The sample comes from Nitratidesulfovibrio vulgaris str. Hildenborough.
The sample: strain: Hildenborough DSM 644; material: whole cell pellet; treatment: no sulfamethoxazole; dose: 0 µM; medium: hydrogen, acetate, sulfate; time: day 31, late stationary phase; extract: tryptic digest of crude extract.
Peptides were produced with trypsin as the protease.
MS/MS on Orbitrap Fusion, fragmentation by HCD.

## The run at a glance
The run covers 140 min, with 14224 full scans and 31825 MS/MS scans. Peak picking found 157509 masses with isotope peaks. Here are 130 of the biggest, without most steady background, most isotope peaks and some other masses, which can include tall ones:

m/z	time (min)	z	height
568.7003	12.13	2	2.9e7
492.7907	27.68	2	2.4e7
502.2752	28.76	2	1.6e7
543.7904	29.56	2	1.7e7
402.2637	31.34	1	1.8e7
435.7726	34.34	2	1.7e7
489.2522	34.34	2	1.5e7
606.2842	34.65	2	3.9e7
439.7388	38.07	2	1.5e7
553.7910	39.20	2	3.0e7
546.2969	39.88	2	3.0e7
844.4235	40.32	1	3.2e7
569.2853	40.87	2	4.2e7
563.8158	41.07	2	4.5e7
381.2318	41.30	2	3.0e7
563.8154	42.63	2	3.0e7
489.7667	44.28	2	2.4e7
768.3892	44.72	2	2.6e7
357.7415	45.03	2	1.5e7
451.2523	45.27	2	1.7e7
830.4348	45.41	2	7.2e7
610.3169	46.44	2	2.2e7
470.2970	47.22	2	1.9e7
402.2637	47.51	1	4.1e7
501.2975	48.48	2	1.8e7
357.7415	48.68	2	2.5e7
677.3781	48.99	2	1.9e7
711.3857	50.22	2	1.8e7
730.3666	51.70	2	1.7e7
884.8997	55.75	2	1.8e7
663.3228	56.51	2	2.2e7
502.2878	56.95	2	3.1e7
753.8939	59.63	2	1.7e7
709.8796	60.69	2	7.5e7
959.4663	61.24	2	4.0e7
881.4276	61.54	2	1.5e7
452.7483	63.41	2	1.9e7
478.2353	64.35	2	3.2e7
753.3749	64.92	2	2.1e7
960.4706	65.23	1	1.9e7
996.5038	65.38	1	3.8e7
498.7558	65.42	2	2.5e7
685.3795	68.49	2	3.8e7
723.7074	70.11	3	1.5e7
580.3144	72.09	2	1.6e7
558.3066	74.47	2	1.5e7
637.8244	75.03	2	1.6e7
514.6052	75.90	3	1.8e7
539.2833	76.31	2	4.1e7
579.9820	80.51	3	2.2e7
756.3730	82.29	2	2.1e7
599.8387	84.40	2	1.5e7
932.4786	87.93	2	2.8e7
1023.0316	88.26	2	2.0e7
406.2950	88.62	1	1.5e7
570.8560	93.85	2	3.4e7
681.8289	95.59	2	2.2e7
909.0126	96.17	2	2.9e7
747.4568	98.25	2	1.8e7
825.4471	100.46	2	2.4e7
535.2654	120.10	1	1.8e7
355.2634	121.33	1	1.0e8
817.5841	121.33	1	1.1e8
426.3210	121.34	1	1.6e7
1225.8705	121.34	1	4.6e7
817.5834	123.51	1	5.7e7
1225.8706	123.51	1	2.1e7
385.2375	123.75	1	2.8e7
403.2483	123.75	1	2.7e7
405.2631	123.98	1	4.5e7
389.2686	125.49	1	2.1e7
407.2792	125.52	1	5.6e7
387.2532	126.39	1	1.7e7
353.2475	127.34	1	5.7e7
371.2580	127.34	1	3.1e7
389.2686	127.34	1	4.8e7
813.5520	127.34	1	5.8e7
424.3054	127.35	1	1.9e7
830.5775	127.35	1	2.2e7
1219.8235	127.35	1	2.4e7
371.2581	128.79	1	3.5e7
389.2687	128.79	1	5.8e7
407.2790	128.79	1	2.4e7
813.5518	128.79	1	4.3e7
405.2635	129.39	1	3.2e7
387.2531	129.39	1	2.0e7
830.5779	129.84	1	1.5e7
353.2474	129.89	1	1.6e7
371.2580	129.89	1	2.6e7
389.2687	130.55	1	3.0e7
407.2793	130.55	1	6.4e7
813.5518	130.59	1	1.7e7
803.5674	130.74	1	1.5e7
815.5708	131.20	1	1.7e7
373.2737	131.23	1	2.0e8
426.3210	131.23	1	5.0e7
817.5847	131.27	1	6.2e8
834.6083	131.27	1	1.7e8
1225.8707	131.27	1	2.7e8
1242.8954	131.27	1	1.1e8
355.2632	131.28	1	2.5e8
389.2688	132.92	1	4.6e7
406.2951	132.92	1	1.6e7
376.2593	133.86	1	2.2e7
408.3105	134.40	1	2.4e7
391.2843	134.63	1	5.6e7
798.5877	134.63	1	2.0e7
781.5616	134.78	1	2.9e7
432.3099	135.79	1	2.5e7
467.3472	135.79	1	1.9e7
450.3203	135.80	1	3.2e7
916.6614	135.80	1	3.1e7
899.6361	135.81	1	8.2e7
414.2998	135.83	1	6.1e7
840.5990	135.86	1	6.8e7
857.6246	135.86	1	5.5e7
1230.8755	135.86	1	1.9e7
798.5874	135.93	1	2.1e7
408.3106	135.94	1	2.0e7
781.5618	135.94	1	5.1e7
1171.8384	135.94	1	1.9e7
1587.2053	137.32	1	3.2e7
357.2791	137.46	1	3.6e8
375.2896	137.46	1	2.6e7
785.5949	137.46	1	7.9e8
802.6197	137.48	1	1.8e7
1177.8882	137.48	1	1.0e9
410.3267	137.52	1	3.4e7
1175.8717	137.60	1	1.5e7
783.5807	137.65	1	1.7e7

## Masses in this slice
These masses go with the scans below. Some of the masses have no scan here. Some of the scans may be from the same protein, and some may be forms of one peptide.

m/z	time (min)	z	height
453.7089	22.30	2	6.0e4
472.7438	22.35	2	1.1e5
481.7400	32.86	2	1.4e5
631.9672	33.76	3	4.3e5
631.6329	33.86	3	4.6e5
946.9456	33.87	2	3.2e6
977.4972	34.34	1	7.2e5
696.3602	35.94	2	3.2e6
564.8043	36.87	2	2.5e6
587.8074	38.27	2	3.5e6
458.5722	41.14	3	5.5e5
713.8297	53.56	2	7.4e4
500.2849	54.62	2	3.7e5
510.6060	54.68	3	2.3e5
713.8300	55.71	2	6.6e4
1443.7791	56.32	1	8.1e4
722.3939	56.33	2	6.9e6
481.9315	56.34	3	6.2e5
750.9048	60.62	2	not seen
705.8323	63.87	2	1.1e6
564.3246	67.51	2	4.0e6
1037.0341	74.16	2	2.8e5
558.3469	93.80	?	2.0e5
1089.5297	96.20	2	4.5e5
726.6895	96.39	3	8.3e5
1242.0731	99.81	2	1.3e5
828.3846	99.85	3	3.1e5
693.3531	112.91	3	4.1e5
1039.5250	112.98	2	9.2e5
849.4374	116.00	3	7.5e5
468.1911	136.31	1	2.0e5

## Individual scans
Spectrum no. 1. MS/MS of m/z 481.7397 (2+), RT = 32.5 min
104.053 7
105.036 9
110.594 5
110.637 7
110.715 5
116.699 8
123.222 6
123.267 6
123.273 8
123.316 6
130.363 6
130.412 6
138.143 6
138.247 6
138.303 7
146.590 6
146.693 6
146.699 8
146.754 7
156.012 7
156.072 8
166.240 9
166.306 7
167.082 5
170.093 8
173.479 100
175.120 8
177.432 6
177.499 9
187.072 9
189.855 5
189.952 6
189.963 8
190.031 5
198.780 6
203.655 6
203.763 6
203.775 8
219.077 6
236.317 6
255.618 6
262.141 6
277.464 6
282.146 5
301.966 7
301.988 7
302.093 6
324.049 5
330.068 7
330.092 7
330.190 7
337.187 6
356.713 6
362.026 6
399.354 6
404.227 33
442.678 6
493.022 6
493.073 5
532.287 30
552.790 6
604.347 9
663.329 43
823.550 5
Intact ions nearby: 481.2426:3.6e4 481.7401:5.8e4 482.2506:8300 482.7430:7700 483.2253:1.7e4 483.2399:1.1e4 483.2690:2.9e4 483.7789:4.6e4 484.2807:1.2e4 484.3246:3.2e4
Peak identities:
m/z 175.120: y1 +R
m/z 404.227: y4 +TAG
m/z 532.287: y5 +Q
m/z 663.329: y6 +M
m/z 187.072: b2 +EG
m/z 282.146: b3-H2O
m/z 104.053: imm M
ID: EGIMQTAGR
Conf.: 0.99

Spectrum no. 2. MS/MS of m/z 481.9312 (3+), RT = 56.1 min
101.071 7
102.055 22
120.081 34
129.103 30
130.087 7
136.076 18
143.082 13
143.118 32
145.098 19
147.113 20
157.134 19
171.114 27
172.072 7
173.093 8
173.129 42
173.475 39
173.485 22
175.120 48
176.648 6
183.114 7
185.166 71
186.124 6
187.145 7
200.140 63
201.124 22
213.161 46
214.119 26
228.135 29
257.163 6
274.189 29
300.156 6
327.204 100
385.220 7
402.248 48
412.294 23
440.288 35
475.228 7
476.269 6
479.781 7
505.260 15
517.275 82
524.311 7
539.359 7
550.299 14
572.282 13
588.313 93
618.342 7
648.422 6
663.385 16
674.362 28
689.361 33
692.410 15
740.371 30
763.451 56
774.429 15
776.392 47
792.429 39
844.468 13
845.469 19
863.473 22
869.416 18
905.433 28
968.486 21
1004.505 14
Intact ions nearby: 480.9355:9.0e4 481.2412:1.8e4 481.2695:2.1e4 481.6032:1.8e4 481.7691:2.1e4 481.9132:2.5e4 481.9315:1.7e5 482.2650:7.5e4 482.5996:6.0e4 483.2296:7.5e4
Peak identities:
m/z 175.120: y1 +R
m/z 274.189: y2 +V
m/z 402.248: y3 +Q
m/z 517.275: y4 +D
m/z 588.313: y5 +A
m/z 689.361: y6 +T
m/z 776.392: y7 +S
m/z 905.433: y8 +E
m/z 1004.505: y9 +V
m/z 213.161: b2 +IV
m/z 327.204: b3 +N
m/z 440.288: b4 +I
m/z 539.359: b5 +V
m/z 257.163: y2-NH3
m/z 385.220: y3-NH3
m/z 550.299: y10-H2O++
m/z 185.166: a2
m/z 412.294: a4
m/z 145.098: internal TA-CO
m/z 173.093: internal TA
m/z 186.124: internal VN-CO
m/z 200.140: internal NI-CO
m/z 214.119: internal VN
m/z 228.135: internal NI
m/z 101.071: imm Q
m/z 102.055: imm E
ID: IVNIVESTADQVR
Conf.: 0.99

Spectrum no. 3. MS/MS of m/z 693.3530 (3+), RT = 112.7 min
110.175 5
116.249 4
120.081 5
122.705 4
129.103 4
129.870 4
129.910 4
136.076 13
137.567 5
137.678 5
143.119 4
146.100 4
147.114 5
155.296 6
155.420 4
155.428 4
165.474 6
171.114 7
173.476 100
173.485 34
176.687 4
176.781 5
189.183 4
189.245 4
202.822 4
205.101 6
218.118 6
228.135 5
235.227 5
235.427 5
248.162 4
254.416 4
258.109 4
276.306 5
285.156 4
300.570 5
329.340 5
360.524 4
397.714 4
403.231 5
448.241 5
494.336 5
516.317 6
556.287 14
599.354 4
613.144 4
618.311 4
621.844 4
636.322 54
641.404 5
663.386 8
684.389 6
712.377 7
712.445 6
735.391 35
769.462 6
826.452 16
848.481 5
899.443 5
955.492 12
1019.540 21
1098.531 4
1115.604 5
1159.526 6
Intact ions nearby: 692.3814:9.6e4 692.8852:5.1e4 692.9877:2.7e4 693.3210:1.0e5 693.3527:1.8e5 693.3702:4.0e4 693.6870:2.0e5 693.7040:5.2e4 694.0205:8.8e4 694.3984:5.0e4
Peak identities:
m/z 147.114: y1 +K
m/z 248.162: y2 +T
m/z 448.241: y4 +AE
m/z 636.322: y6 +ST
m/z 735.391: y7 +V
m/z 848.481: y8 +L
m/z 1019.540: y10 +GN
m/z 129.103: y1-H2O
m/z 618.311: y6-H2O
m/z 1115.604: y11-NH3
m/z 621.844: y12-H2O++
m/z 1098.531: b11-H2O
m/z 285.156: internal LGN
ID: GSLNDMVTQLGNLVSTAETK
Conf.: 0.90

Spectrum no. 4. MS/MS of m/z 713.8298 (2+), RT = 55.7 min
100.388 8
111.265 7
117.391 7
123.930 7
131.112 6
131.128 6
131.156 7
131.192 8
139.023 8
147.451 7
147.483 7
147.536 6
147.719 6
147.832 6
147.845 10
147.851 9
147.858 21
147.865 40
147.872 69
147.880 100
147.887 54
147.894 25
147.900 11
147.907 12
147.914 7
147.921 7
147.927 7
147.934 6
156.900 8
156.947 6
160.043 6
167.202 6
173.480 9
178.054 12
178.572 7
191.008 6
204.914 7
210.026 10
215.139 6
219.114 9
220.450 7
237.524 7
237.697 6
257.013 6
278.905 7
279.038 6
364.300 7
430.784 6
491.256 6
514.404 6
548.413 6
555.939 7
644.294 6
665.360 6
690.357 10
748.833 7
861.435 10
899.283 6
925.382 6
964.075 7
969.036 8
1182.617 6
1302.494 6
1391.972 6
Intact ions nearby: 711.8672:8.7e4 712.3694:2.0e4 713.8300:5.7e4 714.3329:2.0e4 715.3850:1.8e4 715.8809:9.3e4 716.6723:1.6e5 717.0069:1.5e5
Peak identities:
m/z 861.435: y9
m/z 219.114: b2 +FA
ID: FAAEM[Oxidation]GGSLDDLGK
Conf.: 0.60

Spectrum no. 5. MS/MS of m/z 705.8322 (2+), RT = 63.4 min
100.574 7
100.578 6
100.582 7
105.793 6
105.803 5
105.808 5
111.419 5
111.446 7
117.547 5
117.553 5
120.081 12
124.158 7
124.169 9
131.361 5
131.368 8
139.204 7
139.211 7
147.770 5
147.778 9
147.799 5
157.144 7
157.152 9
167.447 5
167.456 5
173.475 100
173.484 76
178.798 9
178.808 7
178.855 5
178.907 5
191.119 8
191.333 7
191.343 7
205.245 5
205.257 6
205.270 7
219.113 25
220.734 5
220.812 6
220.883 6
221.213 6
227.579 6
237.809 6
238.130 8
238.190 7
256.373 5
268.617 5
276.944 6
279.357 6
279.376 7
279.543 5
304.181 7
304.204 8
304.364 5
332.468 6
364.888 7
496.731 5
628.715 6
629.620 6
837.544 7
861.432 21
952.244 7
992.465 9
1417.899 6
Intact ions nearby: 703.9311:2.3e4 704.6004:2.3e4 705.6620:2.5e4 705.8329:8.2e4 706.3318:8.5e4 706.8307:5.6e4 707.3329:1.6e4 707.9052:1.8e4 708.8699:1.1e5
Peak identities:
m/z 861.432: y9
m/z 992.465: y10 +M
m/z 496.731: y10++
m/z 219.113: b2 +FA
m/z 191.119: a2
m/z 120.081: imm F
ID: FAAEMGGSLDDLGK
Conf.: 0.60

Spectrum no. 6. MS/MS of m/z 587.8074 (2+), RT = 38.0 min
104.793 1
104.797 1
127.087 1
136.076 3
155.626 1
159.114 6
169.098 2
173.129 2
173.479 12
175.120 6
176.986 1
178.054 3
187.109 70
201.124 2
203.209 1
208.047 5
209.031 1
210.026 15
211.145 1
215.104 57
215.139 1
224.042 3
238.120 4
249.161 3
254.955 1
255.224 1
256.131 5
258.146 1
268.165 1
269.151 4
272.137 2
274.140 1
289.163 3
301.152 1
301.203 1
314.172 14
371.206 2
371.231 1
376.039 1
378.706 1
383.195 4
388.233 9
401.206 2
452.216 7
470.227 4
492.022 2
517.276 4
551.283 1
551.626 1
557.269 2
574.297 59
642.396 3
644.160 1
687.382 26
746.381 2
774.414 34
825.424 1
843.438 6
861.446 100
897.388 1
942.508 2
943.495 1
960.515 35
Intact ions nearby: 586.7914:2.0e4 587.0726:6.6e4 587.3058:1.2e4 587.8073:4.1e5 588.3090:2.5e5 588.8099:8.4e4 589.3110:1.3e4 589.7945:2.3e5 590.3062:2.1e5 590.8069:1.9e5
Peak identities:
m/z 175.120: y1 +R
m/z 289.163: y2 +N
m/z 388.233: y3 +V
m/z 517.276: y4 +E
m/z 574.297: y5 +G
m/z 687.382: y6 +I
m/z 774.414: y7 +S
m/z 861.446: y8 +S
m/z 960.515: y9 +V
m/z 215.104: b2 +DV
m/z 314.172: b3 +V
m/z 401.206: b4 +S
m/z 272.137: y2-NH3
m/z 371.206: y3-NH3
m/z 557.269: y5-NH3
m/z 378.706: y7-H2O++
m/z 843.438: y8-H2O
m/z 942.508: y9-H2O
m/z 943.495: y9-NH3
m/z 383.195: b4-H2O
m/z 470.227: b5-H2O
m/z 187.109: a2
m/z 173.129: internal SI-CO
m/z 201.124: internal SI
m/z 256.131: internal VSS-H2O
m/z 258.146: internal SIG
m/z 274.140: internal VSS
ID: DVVSSIGEVNR
Conf.: 0.99

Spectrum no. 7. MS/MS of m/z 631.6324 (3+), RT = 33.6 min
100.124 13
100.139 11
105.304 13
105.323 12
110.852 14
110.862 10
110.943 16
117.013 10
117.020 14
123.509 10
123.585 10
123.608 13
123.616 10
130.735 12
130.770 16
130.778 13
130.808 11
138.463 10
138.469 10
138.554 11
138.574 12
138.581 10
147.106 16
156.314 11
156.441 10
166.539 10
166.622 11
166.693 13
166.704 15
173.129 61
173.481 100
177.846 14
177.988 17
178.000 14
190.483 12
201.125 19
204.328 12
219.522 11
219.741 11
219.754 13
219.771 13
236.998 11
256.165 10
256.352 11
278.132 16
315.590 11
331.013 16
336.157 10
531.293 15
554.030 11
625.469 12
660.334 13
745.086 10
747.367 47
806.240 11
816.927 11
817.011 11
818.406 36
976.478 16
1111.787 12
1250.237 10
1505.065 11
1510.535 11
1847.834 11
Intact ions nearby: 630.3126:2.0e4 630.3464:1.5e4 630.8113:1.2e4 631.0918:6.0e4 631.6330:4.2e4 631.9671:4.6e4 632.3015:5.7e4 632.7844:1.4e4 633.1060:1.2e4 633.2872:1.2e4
Peak identities:
m/z 531.293: y4
m/z 660.334: y5 +E
m/z 747.367: y6 +S
m/z 818.406: y7 +A
m/z 976.478: y9 +SA
m/z 201.125: b2 +SI
m/z 173.129: a2
ID: SIATASEEQSAASEEINR
Conf.: 0.90

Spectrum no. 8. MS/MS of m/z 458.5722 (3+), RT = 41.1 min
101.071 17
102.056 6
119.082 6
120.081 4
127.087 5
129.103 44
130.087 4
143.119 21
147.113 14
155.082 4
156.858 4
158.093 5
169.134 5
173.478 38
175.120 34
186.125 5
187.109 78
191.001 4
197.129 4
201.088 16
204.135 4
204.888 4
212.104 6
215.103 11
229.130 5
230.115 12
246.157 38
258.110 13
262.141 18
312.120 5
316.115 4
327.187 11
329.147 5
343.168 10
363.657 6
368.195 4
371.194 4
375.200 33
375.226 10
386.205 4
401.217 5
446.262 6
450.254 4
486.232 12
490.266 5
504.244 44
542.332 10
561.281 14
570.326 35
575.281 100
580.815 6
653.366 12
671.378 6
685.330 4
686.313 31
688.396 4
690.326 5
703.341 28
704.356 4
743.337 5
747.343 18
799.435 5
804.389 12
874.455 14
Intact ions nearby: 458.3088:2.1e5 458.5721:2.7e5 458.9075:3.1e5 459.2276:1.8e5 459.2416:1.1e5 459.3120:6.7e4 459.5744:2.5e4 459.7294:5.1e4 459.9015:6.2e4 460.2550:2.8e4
Peak identities:
m/z 175.120: y1 +R
m/z 246.157: y2 +A
m/z 375.200: y3 +E
m/z 504.244: y4 +E
m/z 575.281: y5 +A
m/z 703.341: y6 +Q
m/z 804.389: y7 +T
m/z 386.205: b4
m/z 570.326: b6 +AL
m/z 671.378: b7 +T
m/z 799.435: b8 +Q
m/z 158.093: y1-NH3
m/z 229.130: y2-NH3
m/z 486.232: y4-H2O
m/z 685.330: y6-H2O
m/z 686.313: y6-NH3
m/z 343.168: y6-H2O++
m/z 120.081: b3-H2O++
m/z 368.195: b4-H2O
m/z 653.366: b7-H2O
m/z 327.187: b7-H2O++
m/z 542.332: a6
m/z 201.088: internal EA
m/z 212.104: internal TQ-H2O
m/z 230.115: internal TQ
m/z 258.110: internal AGE
m/z 329.147: internal QAE
m/z 371.194: internal GEAL
m/z 101.071: imm Q
m/z 102.056: imm E
ID: KAGEALTQAEEAR
Conf.: 0.99

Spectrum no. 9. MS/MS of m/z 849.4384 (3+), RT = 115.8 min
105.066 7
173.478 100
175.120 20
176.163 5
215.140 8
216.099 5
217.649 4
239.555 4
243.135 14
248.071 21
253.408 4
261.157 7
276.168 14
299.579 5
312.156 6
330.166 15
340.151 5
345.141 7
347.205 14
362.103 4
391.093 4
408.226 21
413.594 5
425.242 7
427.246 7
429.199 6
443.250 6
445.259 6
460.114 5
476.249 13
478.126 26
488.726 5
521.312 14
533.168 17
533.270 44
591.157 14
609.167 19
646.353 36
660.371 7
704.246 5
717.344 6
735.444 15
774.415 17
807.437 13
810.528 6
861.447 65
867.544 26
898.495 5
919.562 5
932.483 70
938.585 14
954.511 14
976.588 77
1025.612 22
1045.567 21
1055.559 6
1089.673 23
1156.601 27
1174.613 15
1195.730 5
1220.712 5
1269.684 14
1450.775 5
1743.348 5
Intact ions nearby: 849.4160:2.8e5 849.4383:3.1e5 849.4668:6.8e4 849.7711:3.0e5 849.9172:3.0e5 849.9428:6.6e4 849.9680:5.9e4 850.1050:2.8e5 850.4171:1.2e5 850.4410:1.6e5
Peak identities:
m/z 175.120: y1 +R
m/z 276.168: y2 +T
m/z 347.205: y3 +A
m/z 476.249: y4 +E
m/z 533.270: y5 +G
m/z 646.353: y6 +I
m/z 774.415: y7 +Q
m/z 861.447: y8 +S
m/z 932.483: y9 +A
m/z 1045.567: y10 +L
m/z 1174.613: y11 +E
m/z 243.135: b2 +LE
m/z 330.166: b3 +S
m/z 443.250: b4 +I
m/z 898.495: b8
m/z 1156.601: y11-H2O
m/z 312.156: b3-H2O
m/z 425.242: b4-H2O
m/z 215.140: a2
m/z 216.099: internal SQ
m/z 345.141: internal SQE
ID: LESIVDQITSASQELASQIGEATR
Conf.: 0.99

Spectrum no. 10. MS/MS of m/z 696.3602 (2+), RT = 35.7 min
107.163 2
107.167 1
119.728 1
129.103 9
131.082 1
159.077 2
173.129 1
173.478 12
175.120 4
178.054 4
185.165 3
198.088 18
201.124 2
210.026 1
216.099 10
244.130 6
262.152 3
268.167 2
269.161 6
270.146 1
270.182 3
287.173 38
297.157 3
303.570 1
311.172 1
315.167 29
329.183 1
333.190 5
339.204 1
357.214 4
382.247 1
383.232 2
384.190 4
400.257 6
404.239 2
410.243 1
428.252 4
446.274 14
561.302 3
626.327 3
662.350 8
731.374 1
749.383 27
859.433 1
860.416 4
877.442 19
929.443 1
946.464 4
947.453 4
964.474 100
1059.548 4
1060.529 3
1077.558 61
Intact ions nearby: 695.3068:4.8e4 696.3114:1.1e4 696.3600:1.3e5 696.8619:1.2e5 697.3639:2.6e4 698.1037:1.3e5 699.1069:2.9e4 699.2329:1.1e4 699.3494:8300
Peak identities:
m/z 175.120: y1 +R
m/z 262.152: y2 +S
m/z 333.190: y3 +A
m/z 446.274: y4 +L
m/z 561.302: y5 +D
m/z 662.350: y6 +T
m/z 749.383: y7 +S
m/z 877.442: y8 +Q
m/z 964.474: y9 +S
m/z 1077.558: y10 +I
m/z 159.077: b2 +AS
m/z 216.099: b3 +G
m/z 315.167: b4 +V
m/z 428.252: b5 +I
m/z 731.374: y7-H2O
m/z 859.433: y8-H2O
m/z 860.416: y8-NH3
m/z 947.453: y9-NH3
m/z 1060.529: y10-NH3
m/z 198.088: b3-H2O
m/z 297.157: b4-H2O
m/z 410.243: b5-H2O
m/z 131.082: a2
m/z 287.173: a4
m/z 400.257: a5
m/z 173.129: internal IS-CO
m/z 201.124: internal IS
m/z 244.130: internal SGV
m/z 270.182: internal GVI
m/z 311.172: internal ISQ-H2O
m/z 329.183: internal ISQ
m/z 357.214: internal SGVI
ID: ASGVISQSTDLASR
Conf.: 0.99

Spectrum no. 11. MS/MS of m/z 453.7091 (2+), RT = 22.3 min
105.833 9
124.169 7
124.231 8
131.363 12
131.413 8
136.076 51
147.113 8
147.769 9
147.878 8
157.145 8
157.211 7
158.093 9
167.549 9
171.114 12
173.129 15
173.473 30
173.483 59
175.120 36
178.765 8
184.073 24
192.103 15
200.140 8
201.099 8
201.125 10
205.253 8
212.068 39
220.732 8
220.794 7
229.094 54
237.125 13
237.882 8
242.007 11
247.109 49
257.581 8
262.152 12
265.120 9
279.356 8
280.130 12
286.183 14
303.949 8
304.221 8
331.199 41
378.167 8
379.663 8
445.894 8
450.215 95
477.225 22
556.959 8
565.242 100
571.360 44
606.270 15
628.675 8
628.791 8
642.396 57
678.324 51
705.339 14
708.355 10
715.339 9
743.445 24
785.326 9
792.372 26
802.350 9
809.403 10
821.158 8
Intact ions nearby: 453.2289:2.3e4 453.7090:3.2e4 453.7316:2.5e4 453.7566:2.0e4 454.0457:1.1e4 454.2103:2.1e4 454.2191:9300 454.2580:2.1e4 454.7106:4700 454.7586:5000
Peak identities:
m/z 175.120: y1 +R
m/z 262.152: y2 +S
m/z 450.215: y4 +GM
m/z 565.242: y5 +D
m/z 678.324: y6 +I
m/z 792.372: y7 +N
m/z 229.094: b2 +NN
m/z 158.093: y1-NH3
m/z 212.068: b2-NH3
m/z 201.099: a2
ID: NNIDGMSR
Conf.: 0.99

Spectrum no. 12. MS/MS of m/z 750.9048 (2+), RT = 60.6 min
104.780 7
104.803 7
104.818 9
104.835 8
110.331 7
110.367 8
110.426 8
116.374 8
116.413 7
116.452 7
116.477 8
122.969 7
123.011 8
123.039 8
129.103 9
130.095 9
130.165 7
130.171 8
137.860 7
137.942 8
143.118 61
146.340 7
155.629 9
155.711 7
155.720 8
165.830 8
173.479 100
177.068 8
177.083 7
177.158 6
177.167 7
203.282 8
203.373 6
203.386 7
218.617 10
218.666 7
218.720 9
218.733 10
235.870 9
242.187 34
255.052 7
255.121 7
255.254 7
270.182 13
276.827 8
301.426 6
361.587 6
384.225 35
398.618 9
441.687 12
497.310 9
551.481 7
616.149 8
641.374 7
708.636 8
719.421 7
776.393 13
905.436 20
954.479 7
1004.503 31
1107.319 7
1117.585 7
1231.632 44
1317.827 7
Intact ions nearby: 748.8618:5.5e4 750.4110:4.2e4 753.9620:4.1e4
Peak identities:
m/z 776.393: y7
m/z 905.436: y8 +E
m/z 1004.503: y9 +V
m/z 1117.585: y10 +I
m/z 1231.632: y11 +N
m/z 270.182: b2 +[Carbamidomethyl]-IV
m/z 384.225: b3 +N
m/z 497.310: b4 +I
m/z 143.118: a1
m/z 242.187: a2
ID: [Carbamidomethyl]-IVNIVESTADQVR
Conf.: 0.35

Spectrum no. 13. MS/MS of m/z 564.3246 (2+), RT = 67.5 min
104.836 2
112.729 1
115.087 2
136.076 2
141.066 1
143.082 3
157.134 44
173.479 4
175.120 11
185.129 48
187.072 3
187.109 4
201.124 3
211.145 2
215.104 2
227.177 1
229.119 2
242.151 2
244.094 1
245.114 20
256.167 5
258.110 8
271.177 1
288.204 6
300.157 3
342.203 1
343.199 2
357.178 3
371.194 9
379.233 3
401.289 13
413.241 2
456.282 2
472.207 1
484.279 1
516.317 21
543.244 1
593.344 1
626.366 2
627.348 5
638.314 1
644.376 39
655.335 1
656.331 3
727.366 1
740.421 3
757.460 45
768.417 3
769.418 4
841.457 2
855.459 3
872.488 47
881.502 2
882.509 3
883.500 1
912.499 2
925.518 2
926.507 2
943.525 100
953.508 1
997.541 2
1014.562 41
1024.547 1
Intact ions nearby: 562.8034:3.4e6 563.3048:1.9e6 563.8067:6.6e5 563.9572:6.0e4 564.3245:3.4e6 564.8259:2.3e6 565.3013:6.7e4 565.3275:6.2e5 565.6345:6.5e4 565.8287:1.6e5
Peak identities:
m/z 175.120: y1 +R
m/z 288.204: y2 +I
m/z 401.289: y3 +I
m/z 516.317: y4 +D
m/z 644.376: y5 +Q
m/z 757.460: y6 +L
m/z 379.233: y6++
m/z 872.488: y7 +D
m/z 943.525: y8 +A
m/z 1014.562: y9 +A
m/z 185.129: b2 +LA
m/z 256.167: b3 +A
m/z 371.194: b4 +D
m/z 484.279: b5 +L
m/z 727.366: b7 +QD
m/z 271.177: y2-NH3
m/z 626.366: y5-H2O
m/z 627.348: y5-NH3
m/z 855.459: y7-NH3
m/z 925.518: y8-H2O
m/z 997.541: y9-NH3
m/z 157.134: a2
m/z 343.199: a4
m/z 456.282: a5
m/z 115.087: internal AA-CO
m/z 143.082: internal AA
m/z 187.072: internal AD
m/z 201.124: internal DL-CO
m/z 227.177: internal II
m/z 229.119: internal DL
m/z 242.151: internal LQ
m/z 244.094: internal QD
m/z 258.110: internal AAD
m/z 300.157: internal ADL
m/z 342.203: internal DII
m/z 357.178: internal DLQ
m/z 472.207: internal DLQD
ID: LAADLQDIIR
Conf.: 0.99

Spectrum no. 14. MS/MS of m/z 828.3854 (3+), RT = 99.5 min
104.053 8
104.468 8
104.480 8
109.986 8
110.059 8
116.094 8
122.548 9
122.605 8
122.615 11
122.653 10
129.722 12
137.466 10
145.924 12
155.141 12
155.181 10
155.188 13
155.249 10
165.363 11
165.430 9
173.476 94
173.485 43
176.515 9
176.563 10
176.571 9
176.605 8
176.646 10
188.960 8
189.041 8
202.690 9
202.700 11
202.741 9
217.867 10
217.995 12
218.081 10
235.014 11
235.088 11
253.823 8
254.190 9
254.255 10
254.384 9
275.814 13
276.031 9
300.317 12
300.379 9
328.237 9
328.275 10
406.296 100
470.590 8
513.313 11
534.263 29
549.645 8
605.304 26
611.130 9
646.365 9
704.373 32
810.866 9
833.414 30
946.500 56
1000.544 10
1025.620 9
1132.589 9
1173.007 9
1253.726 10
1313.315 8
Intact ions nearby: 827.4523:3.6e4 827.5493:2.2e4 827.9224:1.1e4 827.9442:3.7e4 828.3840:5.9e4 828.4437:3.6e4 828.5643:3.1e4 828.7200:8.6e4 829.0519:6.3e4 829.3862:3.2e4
Peak identities:
m/z 534.263: y5
m/z 605.304: y6 +A
m/z 704.373: y7 +V
m/z 833.414: y8 +E
m/z 946.500: y9 +L
m/z 1132.589: y11 +SV
m/z 104.053: imm M
ID: TTEAATAMEEMNASVLEVASNASR
Conf.: 0.90

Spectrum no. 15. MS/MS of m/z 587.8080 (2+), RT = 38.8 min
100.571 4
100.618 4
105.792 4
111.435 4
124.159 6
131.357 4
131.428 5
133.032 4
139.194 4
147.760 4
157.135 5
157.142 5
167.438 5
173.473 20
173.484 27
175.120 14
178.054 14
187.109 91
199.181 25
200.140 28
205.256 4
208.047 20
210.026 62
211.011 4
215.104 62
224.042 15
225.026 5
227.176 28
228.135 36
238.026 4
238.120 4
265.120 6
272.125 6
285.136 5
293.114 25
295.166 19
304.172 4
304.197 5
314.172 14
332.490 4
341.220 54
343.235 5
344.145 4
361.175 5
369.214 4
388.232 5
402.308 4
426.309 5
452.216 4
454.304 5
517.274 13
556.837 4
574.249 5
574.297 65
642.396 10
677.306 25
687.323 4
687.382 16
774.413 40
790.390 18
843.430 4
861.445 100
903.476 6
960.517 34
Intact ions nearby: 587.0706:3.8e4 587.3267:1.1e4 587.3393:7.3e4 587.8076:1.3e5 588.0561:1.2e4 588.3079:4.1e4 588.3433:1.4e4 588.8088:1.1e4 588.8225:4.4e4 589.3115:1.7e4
The same precursor as scan 6. Shared peaks include that scan's y1, y3, y4, y5, y6, y7, y8 and y9.
Peak identities:
m/z 175.120: y1 +R
m/z 388.232: y3 +VN
m/z 517.274: y4 +E
m/z 574.297: y5 +G
m/z 687.382: y6 +I
m/z 774.413: y7 +S
m/z 861.445: y8 +S
m/z 960.517: y9 +V
m/z 215.104: b2 +DV
m/z 314.172: b3 +V
m/z 843.430: y8-H2O
m/z 187.109: a2
ID: DVVSSIGEVNR
Conf.: 0.99

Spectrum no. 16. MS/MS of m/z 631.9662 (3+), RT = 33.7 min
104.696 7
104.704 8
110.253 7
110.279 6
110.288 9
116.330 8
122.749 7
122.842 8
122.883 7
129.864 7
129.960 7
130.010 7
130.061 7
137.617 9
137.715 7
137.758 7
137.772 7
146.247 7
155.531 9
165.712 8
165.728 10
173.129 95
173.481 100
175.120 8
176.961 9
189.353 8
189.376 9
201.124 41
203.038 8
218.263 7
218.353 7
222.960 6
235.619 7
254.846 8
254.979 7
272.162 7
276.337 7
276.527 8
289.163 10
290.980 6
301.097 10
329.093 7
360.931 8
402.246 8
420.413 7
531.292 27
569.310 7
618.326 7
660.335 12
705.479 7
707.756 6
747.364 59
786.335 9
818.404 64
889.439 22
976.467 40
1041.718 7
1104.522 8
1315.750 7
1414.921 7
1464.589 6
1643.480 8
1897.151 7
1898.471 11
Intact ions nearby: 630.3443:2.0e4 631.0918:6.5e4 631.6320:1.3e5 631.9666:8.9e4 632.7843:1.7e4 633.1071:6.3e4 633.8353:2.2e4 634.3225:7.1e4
Peak identities:
m/z 175.120: y1 +R
m/z 289.163: y2 +N
m/z 402.246: y3 +I
m/z 531.292: y4 +E
m/z 660.335: y5 +E
m/z 747.364: y6 +S
m/z 818.404: y7 +A
m/z 889.439: y8 +A
m/z 976.467: y9 +S
m/z 1104.522: y10 +Q
m/z 201.124: b2 +SI
m/z 272.162: b3 +A
m/z 173.129: a2
ID: SIATASEEQSAASEEINR at M+1
Conf.: 0.99

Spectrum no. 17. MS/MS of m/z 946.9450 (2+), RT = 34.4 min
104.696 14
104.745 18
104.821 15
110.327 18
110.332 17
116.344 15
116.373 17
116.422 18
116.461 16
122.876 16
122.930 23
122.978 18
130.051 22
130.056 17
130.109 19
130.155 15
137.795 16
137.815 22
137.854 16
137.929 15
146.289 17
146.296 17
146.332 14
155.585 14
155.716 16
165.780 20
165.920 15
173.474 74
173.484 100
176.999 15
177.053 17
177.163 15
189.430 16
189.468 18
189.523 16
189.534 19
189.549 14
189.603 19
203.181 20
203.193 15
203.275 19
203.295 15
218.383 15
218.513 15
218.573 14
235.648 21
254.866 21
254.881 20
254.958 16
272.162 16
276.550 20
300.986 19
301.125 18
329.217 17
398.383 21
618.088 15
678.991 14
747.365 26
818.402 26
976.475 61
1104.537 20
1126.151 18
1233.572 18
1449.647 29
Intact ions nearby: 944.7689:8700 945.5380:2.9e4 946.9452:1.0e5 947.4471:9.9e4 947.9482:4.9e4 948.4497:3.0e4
The same neutral mass as scan 7, at another charge. Shared peaks include that scan's y6, y7 and y9.
Peak identities:
m/z 747.365: y6
m/z 818.402: y7 +A
m/z 976.475: y9 +SA
m/z 1104.537: y10 +Q
m/z 1449.647: y13 +SEE
m/z 272.162: b3 +SIA
m/z 1233.572: b13
ID: SIATASEEQSAASEEINR
Conf.: 0.90

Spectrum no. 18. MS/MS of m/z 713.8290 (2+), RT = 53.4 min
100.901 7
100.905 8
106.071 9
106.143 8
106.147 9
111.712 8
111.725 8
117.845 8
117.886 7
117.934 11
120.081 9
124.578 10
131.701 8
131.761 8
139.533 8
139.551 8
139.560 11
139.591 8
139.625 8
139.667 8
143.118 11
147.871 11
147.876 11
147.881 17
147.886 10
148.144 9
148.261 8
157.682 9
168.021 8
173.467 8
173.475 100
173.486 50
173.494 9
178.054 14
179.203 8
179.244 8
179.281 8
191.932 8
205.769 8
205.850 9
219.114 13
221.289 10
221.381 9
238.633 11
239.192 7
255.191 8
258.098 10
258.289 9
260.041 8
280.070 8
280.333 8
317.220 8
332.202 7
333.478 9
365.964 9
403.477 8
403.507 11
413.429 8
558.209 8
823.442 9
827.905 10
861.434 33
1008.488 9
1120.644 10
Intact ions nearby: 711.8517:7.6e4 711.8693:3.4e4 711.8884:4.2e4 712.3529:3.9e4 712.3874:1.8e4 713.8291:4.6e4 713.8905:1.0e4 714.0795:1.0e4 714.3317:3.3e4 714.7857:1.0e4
Peak identities:
m/z 317.220: y3 +LGK
m/z 861.434: y9
m/z 219.114: b2 +FA
m/z 120.081: imm F
ID: FAAEM[Oxidation]GGSLDDLGK
Conf.: 0.60

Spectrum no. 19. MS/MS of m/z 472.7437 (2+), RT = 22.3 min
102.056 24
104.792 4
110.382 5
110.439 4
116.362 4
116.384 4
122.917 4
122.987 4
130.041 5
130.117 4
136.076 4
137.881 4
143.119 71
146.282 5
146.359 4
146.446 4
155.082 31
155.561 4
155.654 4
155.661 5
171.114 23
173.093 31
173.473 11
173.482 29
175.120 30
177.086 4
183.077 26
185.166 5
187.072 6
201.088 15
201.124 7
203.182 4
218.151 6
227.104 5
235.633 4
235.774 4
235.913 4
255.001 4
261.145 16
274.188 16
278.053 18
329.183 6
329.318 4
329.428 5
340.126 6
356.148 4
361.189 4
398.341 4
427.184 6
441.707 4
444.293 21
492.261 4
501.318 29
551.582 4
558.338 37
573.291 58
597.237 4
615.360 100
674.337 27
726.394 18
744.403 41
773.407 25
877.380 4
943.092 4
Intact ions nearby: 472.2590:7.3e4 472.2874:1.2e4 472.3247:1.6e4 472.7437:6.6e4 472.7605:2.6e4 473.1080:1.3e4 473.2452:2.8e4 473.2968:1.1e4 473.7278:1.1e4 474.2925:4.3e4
Peak identities:
m/z 175.120: y1 +R
m/z 274.188: y2 +V
m/z 444.293: y4 +GI
m/z 501.318: y5 +G
m/z 558.338: y6 +G
m/z 615.360: y7 +G
m/z 744.403: y8 +E
m/z 201.088: b2 +EA
m/z 726.394: y8-H2O
m/z 183.077: b2-H2O
m/z 102.056: a1
m/z 173.093: a2
m/z 143.119: internal GI-CO
m/z 171.114: internal GI
m/z 187.072: internal EG
ID: EAEGGGGIVR
Conf.: 0.99

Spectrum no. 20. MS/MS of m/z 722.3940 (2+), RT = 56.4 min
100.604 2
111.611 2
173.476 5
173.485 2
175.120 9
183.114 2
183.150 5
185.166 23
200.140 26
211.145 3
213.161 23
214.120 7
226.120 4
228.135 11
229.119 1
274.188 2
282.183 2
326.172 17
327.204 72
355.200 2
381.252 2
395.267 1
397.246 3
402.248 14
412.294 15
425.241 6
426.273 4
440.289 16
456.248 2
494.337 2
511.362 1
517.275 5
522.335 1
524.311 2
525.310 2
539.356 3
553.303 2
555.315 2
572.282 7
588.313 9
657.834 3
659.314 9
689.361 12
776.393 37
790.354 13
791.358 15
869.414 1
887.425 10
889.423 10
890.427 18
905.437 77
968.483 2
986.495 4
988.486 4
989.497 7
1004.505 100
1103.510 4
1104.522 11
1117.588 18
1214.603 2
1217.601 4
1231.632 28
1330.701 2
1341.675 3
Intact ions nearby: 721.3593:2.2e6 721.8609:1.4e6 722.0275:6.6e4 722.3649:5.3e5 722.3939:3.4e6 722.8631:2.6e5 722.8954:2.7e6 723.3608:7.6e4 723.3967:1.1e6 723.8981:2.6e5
The same neutral mass as scan 2, at another charge and at about the same time. Recurring here: scan 2's y2, y3, y4, y5, y6, y7, y8 and y9.
Peak identities:
m/z 175.120: y1 +R
m/z 274.188: y2 +V
m/z 402.248: y3 +Q
m/z 517.275: y4 +D
m/z 588.313: y5 +A
m/z 689.361: y6 +T
m/z 776.393: y7 +S
m/z 905.437: y8 +E
m/z 1004.505: y9 +V
m/z 1117.588: y10 +I
m/z 1231.632: y11 +N
m/z 1330.701: y12 +V
m/z 213.161: b2 +IV
m/z 327.204: b3 +N
m/z 440.289: b4 +I
m/z 539.356: b5 +V
m/z 887.425: y8-H2O
m/z 986.495: y9-H2O
m/z 1214.603: y11-NH3
m/z 522.335: b5-NH3
m/z 185.166: a2
m/z 412.294: a4
m/z 511.362: a5
m/z 200.140: internal NI-CO
m/z 214.120: internal VN
m/z 228.135: internal NI
m/z 229.119: internal VE
m/z 426.273: internal VNIV
m/z 456.248: internal NIVE
ID: IVNIVESTADQVR
Conf.: 0.99
Probable co-eluting peptide: GAPLDVVMSPGAGDR (2+, m/z 721.36): b3 226.120, b6 553.303, y6 572.282, y7 659.314, y8 790.354, y9 889.423, y10 988.486

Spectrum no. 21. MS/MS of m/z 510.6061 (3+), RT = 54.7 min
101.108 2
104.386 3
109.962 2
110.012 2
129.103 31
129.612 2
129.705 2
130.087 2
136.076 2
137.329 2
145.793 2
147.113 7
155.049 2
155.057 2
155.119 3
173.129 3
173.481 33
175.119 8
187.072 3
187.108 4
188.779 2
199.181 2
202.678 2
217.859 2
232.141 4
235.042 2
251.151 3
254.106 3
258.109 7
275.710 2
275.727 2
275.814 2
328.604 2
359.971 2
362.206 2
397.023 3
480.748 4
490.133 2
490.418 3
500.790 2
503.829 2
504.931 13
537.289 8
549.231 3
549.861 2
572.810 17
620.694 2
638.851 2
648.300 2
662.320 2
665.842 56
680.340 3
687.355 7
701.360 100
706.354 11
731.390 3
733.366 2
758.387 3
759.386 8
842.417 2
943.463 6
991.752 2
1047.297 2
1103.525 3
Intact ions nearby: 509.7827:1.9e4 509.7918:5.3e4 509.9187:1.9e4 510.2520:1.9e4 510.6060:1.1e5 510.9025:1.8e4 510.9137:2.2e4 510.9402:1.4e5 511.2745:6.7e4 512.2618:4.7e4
Peak identities:
m/z 175.119: y1 +R
m/z 480.748: y8++
m/z 537.289: y9++ +L
m/z 572.810: y10++ +A
m/z 665.842: y12++ +GE
m/z 701.360: y13++ +A
m/z 842.417: y7-NH3
m/z 943.463: y8-NH3
m/z 101.108: a1
m/z 504.931: prec-NH3+++
m/z 187.072: internal GE
m/z 258.109: internal AGE
ID: KAGEALTQAEEARR
Conf.: 0.99

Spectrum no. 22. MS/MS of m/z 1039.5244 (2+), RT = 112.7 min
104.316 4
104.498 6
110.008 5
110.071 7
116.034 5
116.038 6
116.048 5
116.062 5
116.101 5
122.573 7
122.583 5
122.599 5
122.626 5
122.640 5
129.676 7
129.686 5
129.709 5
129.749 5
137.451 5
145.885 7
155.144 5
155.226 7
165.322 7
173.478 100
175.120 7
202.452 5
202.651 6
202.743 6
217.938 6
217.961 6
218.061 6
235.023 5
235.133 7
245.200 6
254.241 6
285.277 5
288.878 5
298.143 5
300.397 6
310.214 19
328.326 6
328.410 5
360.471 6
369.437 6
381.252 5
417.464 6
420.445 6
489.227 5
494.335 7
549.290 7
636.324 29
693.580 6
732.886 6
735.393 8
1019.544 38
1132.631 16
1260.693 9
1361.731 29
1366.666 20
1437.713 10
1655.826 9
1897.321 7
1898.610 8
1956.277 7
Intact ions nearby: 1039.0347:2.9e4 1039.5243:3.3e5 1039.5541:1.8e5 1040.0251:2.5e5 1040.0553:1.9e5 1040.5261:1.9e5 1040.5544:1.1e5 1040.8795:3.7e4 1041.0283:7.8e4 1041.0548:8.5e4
The same neutral mass as scan 3, at another charge and at about the same time. The peaks in common include that scan's y6, y7 and y10.
Peak identities:
m/z 549.290: y5
m/z 636.324: y6 +S
m/z 735.393: y7 +V
m/z 1019.544: y10 +GNL
m/z 1132.631: y11 +L
m/z 1260.693: y12 +Q
m/z 1361.731: y13 +T
ID: GSLNDMVTQLGNLVSTAETK
Conf.: 0.90

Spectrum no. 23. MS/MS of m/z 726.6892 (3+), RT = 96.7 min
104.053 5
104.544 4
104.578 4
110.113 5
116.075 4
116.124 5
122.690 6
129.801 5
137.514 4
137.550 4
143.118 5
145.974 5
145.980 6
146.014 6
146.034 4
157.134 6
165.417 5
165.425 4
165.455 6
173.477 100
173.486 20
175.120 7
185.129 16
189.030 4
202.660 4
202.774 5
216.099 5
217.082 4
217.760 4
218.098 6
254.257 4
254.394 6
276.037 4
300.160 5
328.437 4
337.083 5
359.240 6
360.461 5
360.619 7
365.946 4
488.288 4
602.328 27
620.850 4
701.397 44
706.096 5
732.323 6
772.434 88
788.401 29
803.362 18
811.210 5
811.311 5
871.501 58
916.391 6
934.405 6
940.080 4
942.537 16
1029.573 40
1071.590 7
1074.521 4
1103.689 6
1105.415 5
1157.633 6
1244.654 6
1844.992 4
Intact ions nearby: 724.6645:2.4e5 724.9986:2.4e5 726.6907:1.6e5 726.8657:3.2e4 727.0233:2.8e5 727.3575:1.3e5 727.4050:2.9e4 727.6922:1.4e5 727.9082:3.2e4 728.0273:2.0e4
Peak identities:
m/z 175.120: y1 +R
m/z 359.240: y3 +LA
m/z 488.288: y4 +E
m/z 602.328: y5 +N
m/z 701.397: y6 +V
m/z 772.434: y7 +A
m/z 871.501: y8 +V
m/z 942.537: y9 +A
m/z 1029.573: y10 +S
m/z 1157.633: y11 +Q
m/z 1244.654: y12 +S
m/z 788.401: y15++ +EAM
m/z 185.129: b2 +IA
m/z 732.323: b7
m/z 803.362: b8 +A
m/z 934.405: b9 +M
m/z 916.391: b9-H2O
m/z 157.134: a2
m/z 216.099: internal SQ
m/z 217.082: internal SE
m/z 104.053: imm M
ID: IASEMAEAMSQSAVAVNELAR
Conf.: 0.99

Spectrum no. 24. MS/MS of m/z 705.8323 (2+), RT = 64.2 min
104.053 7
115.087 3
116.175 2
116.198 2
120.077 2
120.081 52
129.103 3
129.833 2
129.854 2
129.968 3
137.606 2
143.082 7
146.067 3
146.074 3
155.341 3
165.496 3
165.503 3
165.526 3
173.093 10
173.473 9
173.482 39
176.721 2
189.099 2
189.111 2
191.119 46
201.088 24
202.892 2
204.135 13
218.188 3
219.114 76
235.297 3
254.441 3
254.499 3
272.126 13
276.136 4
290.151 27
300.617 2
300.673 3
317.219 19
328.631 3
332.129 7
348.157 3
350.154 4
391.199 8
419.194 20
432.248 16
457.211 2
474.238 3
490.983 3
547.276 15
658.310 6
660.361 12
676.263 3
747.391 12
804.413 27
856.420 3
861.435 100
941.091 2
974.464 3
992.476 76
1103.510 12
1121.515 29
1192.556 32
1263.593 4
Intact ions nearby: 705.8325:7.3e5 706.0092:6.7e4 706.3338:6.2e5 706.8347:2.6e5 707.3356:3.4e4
Peak identities:
m/z 204.135: y2 +GK
m/z 317.219: y3 +L
m/z 432.248: y4 +D
m/z 547.276: y5 +D
m/z 660.361: y6 +L
m/z 747.391: y7 +S
m/z 804.413: y8 +G
m/z 861.435: y9 +G
m/z 992.476: y10 +M
m/z 1121.515: y11 +E
m/z 1192.556: y12 +A
m/z 1263.593: y13 +A
m/z 219.114: b2 +FA
m/z 290.151: b3 +A
m/z 419.194: b4 +E
m/z 129.103: y1-H2O
m/z 974.464: y10-H2O
m/z 1103.510: y11-H2O
m/z 191.119: a2
m/z 391.199: a4
m/z 115.087: internal AA-CO
m/z 143.082: internal AA
m/z 173.093: internal AE-CO
m/z 201.088: internal AE
m/z 272.126: internal AAE
m/z 332.129: internal AEM
m/z 104.053: imm M
m/z 120.081: imm F
ID: FAAEMGGSLDDLGK
Conf.: 0.99

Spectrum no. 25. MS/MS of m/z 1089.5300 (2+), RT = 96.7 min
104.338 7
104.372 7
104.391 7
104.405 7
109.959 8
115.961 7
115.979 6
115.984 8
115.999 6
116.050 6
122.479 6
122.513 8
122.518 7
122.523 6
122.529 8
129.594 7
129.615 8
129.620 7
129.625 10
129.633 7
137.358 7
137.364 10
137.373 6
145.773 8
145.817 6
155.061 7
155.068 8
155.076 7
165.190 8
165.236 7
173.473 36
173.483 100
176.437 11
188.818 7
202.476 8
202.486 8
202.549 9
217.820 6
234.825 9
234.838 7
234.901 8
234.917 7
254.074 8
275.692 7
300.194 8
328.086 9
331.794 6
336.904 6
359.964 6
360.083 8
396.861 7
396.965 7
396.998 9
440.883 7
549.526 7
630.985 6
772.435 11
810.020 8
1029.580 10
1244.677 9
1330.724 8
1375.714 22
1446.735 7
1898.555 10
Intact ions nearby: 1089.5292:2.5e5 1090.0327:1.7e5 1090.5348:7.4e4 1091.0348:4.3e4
Same neutral mass as scan 23, at another charge and at about the same time. Recurring here: scan 23's y7, y10 and y12.
Peak identities:
m/z 772.435: y7
m/z 1029.580: y10 +SAV
m/z 1244.677: y12 +SQ
m/z 1375.714: y13 +M
m/z 1446.735: y14 +A
ID: IASEMAEAMSQSAVAVNELAR
Conf.: 0.90

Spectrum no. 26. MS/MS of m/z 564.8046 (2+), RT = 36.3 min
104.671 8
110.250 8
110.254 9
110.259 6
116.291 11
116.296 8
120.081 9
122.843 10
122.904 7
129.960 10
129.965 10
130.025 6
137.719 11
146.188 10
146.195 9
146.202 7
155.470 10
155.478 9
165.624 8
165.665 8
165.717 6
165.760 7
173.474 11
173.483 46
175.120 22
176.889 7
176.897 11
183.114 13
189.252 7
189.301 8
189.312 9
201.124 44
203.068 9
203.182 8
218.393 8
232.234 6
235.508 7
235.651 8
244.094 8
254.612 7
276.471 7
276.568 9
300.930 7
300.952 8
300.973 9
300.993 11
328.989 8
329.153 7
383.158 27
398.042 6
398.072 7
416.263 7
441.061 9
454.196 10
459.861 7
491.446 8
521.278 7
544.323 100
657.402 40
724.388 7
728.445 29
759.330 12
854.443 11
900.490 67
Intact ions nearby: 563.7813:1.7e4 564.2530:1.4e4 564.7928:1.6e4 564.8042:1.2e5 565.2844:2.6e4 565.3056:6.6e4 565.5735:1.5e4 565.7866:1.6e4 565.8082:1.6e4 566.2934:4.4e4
Peak identities:
m/z 175.120: y1 +R
m/z 416.263: y3 +IQ
m/z 544.323: y5 +GA
m/z 657.402: y6 +I
m/z 728.445: y7 +A
m/z 900.490: y9 +GD
m/z 383.158: b4-H2O
m/z 454.196: b5-H2O
m/z 201.124: a2
m/z 244.094: internal GDA
ID: EVGDAIGAIQR
Conf.: 0.99

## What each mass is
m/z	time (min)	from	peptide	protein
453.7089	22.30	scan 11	NNIDGMSR	Methyl-accepting chemotaxis protein, putative (Q729P1)
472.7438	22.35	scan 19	EAEGGGGIVR	Methyl-accepting chemotaxis protein, putative (Q729P1)
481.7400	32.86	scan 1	EGIMQTAGR	Methyl-accepting chemotaxis protein, putative (Q729P1)
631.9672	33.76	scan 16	SIATASEEQSAASEEINR at M+1	Methyl-accepting chemotaxis protein, putative (Q729P1)
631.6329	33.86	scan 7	SIATASEEQSAASEEINR	Methyl-accepting chemotaxis protein, putative (Q729P1)
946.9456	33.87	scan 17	SIATASEEQSAASEEINR	Methyl-accepting chemotaxis protein, putative (Q729P1)
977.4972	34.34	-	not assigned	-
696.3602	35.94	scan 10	ASGVISQSTDLASR	Methyl-accepting chemotaxis protein, putative (Q729P1)
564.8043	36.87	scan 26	EVGDAIGAIQR	Methyl-accepting chemotaxis protein, putative (Q729P1)
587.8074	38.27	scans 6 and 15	DVVSSIGEVNR	Methyl-accepting chemotaxis protein, putative (Q729P1)
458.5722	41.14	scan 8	KAGEALTQAEEAR	Methyl-accepting chemotaxis protein, putative (Q729P1)
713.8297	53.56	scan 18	FAAEM[Oxidation]GGSLDDLGK (uncertain)	Methyl-accepting chemotaxis protein, putative (Q729P1), if the peptide is right
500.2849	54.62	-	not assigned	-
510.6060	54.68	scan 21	KAGEALTQAEEARR	Methyl-accepting chemotaxis protein, putative (Q729P1)
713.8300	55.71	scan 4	FAAEM[Oxidation]GGSLDDLGK (uncertain)	Methyl-accepting chemotaxis protein, putative (Q729P1), if the peptide is right
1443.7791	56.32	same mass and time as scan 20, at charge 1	IVNIVESTADQVR	Methyl-accepting chemotaxis protein, putative (Q729P1)
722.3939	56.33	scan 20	IVNIVESTADQVR	Methyl-accepting chemotaxis protein, putative (Q729P1)
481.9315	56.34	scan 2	IVNIVESTADQVR	Methyl-accepting chemotaxis protein, putative (Q729P1)
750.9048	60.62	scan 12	[Carbamidomethyl]-IVNIVESTADQVR (only a guess)	Methyl-accepting chemotaxis protein, putative (Q729P1), if the peptide is right
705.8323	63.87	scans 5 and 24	FAAEMGGSLDDLGK	Methyl-accepting chemotaxis protein, putative (Q729P1)
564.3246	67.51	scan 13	LAADLQDIIR	Methyl-accepting chemotaxis protein, putative (Q729P1)
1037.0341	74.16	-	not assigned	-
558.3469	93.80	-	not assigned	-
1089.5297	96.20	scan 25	IASEMAEAMSQSAVAVNELAR	Methyl-accepting chemotaxis protein, putative (Q729P1)
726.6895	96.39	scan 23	IASEMAEAMSQSAVAVNELAR	Methyl-accepting chemotaxis protein, putative (Q729P1)
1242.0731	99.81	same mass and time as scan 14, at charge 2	TTEAATAMEEMNASVLEVASNASR	Methyl-accepting chemotaxis protein, putative (Q729P1)
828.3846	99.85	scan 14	TTEAATAMEEMNASVLEVASNASR	Methyl-accepting chemotaxis protein, putative (Q729P1)
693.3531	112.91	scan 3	GSLNDMVTQLGNLVSTAETK	Methyl-accepting chemotaxis protein, putative (Q729P1)
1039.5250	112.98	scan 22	GSLNDMVTQLGNLVSTAETK	Methyl-accepting chemotaxis protein, putative (Q729P1)
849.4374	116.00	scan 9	LESIVDQITSASQELASQIGEATR	Methyl-accepting chemotaxis protein, putative (Q729P1)
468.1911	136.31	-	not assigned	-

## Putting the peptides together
- Scans 1, 2, 3, 6, 7, 8, 9, 10, 11, 13, 14, 15, 16, 17, 19, 20, 21, 22, 23, 24, 25 and 26: 16 peptides of Methyl-accepting chemotaxis protein, putative (DVU_2309, Q729P1). These scans cover residues 359-378, 388-401, 409-441, 450-473, 484-518, 578-588, 592-613, 621-651 and 659-689 of its 695 residues. Scans 4, 5, 12 and 18 may belong here too.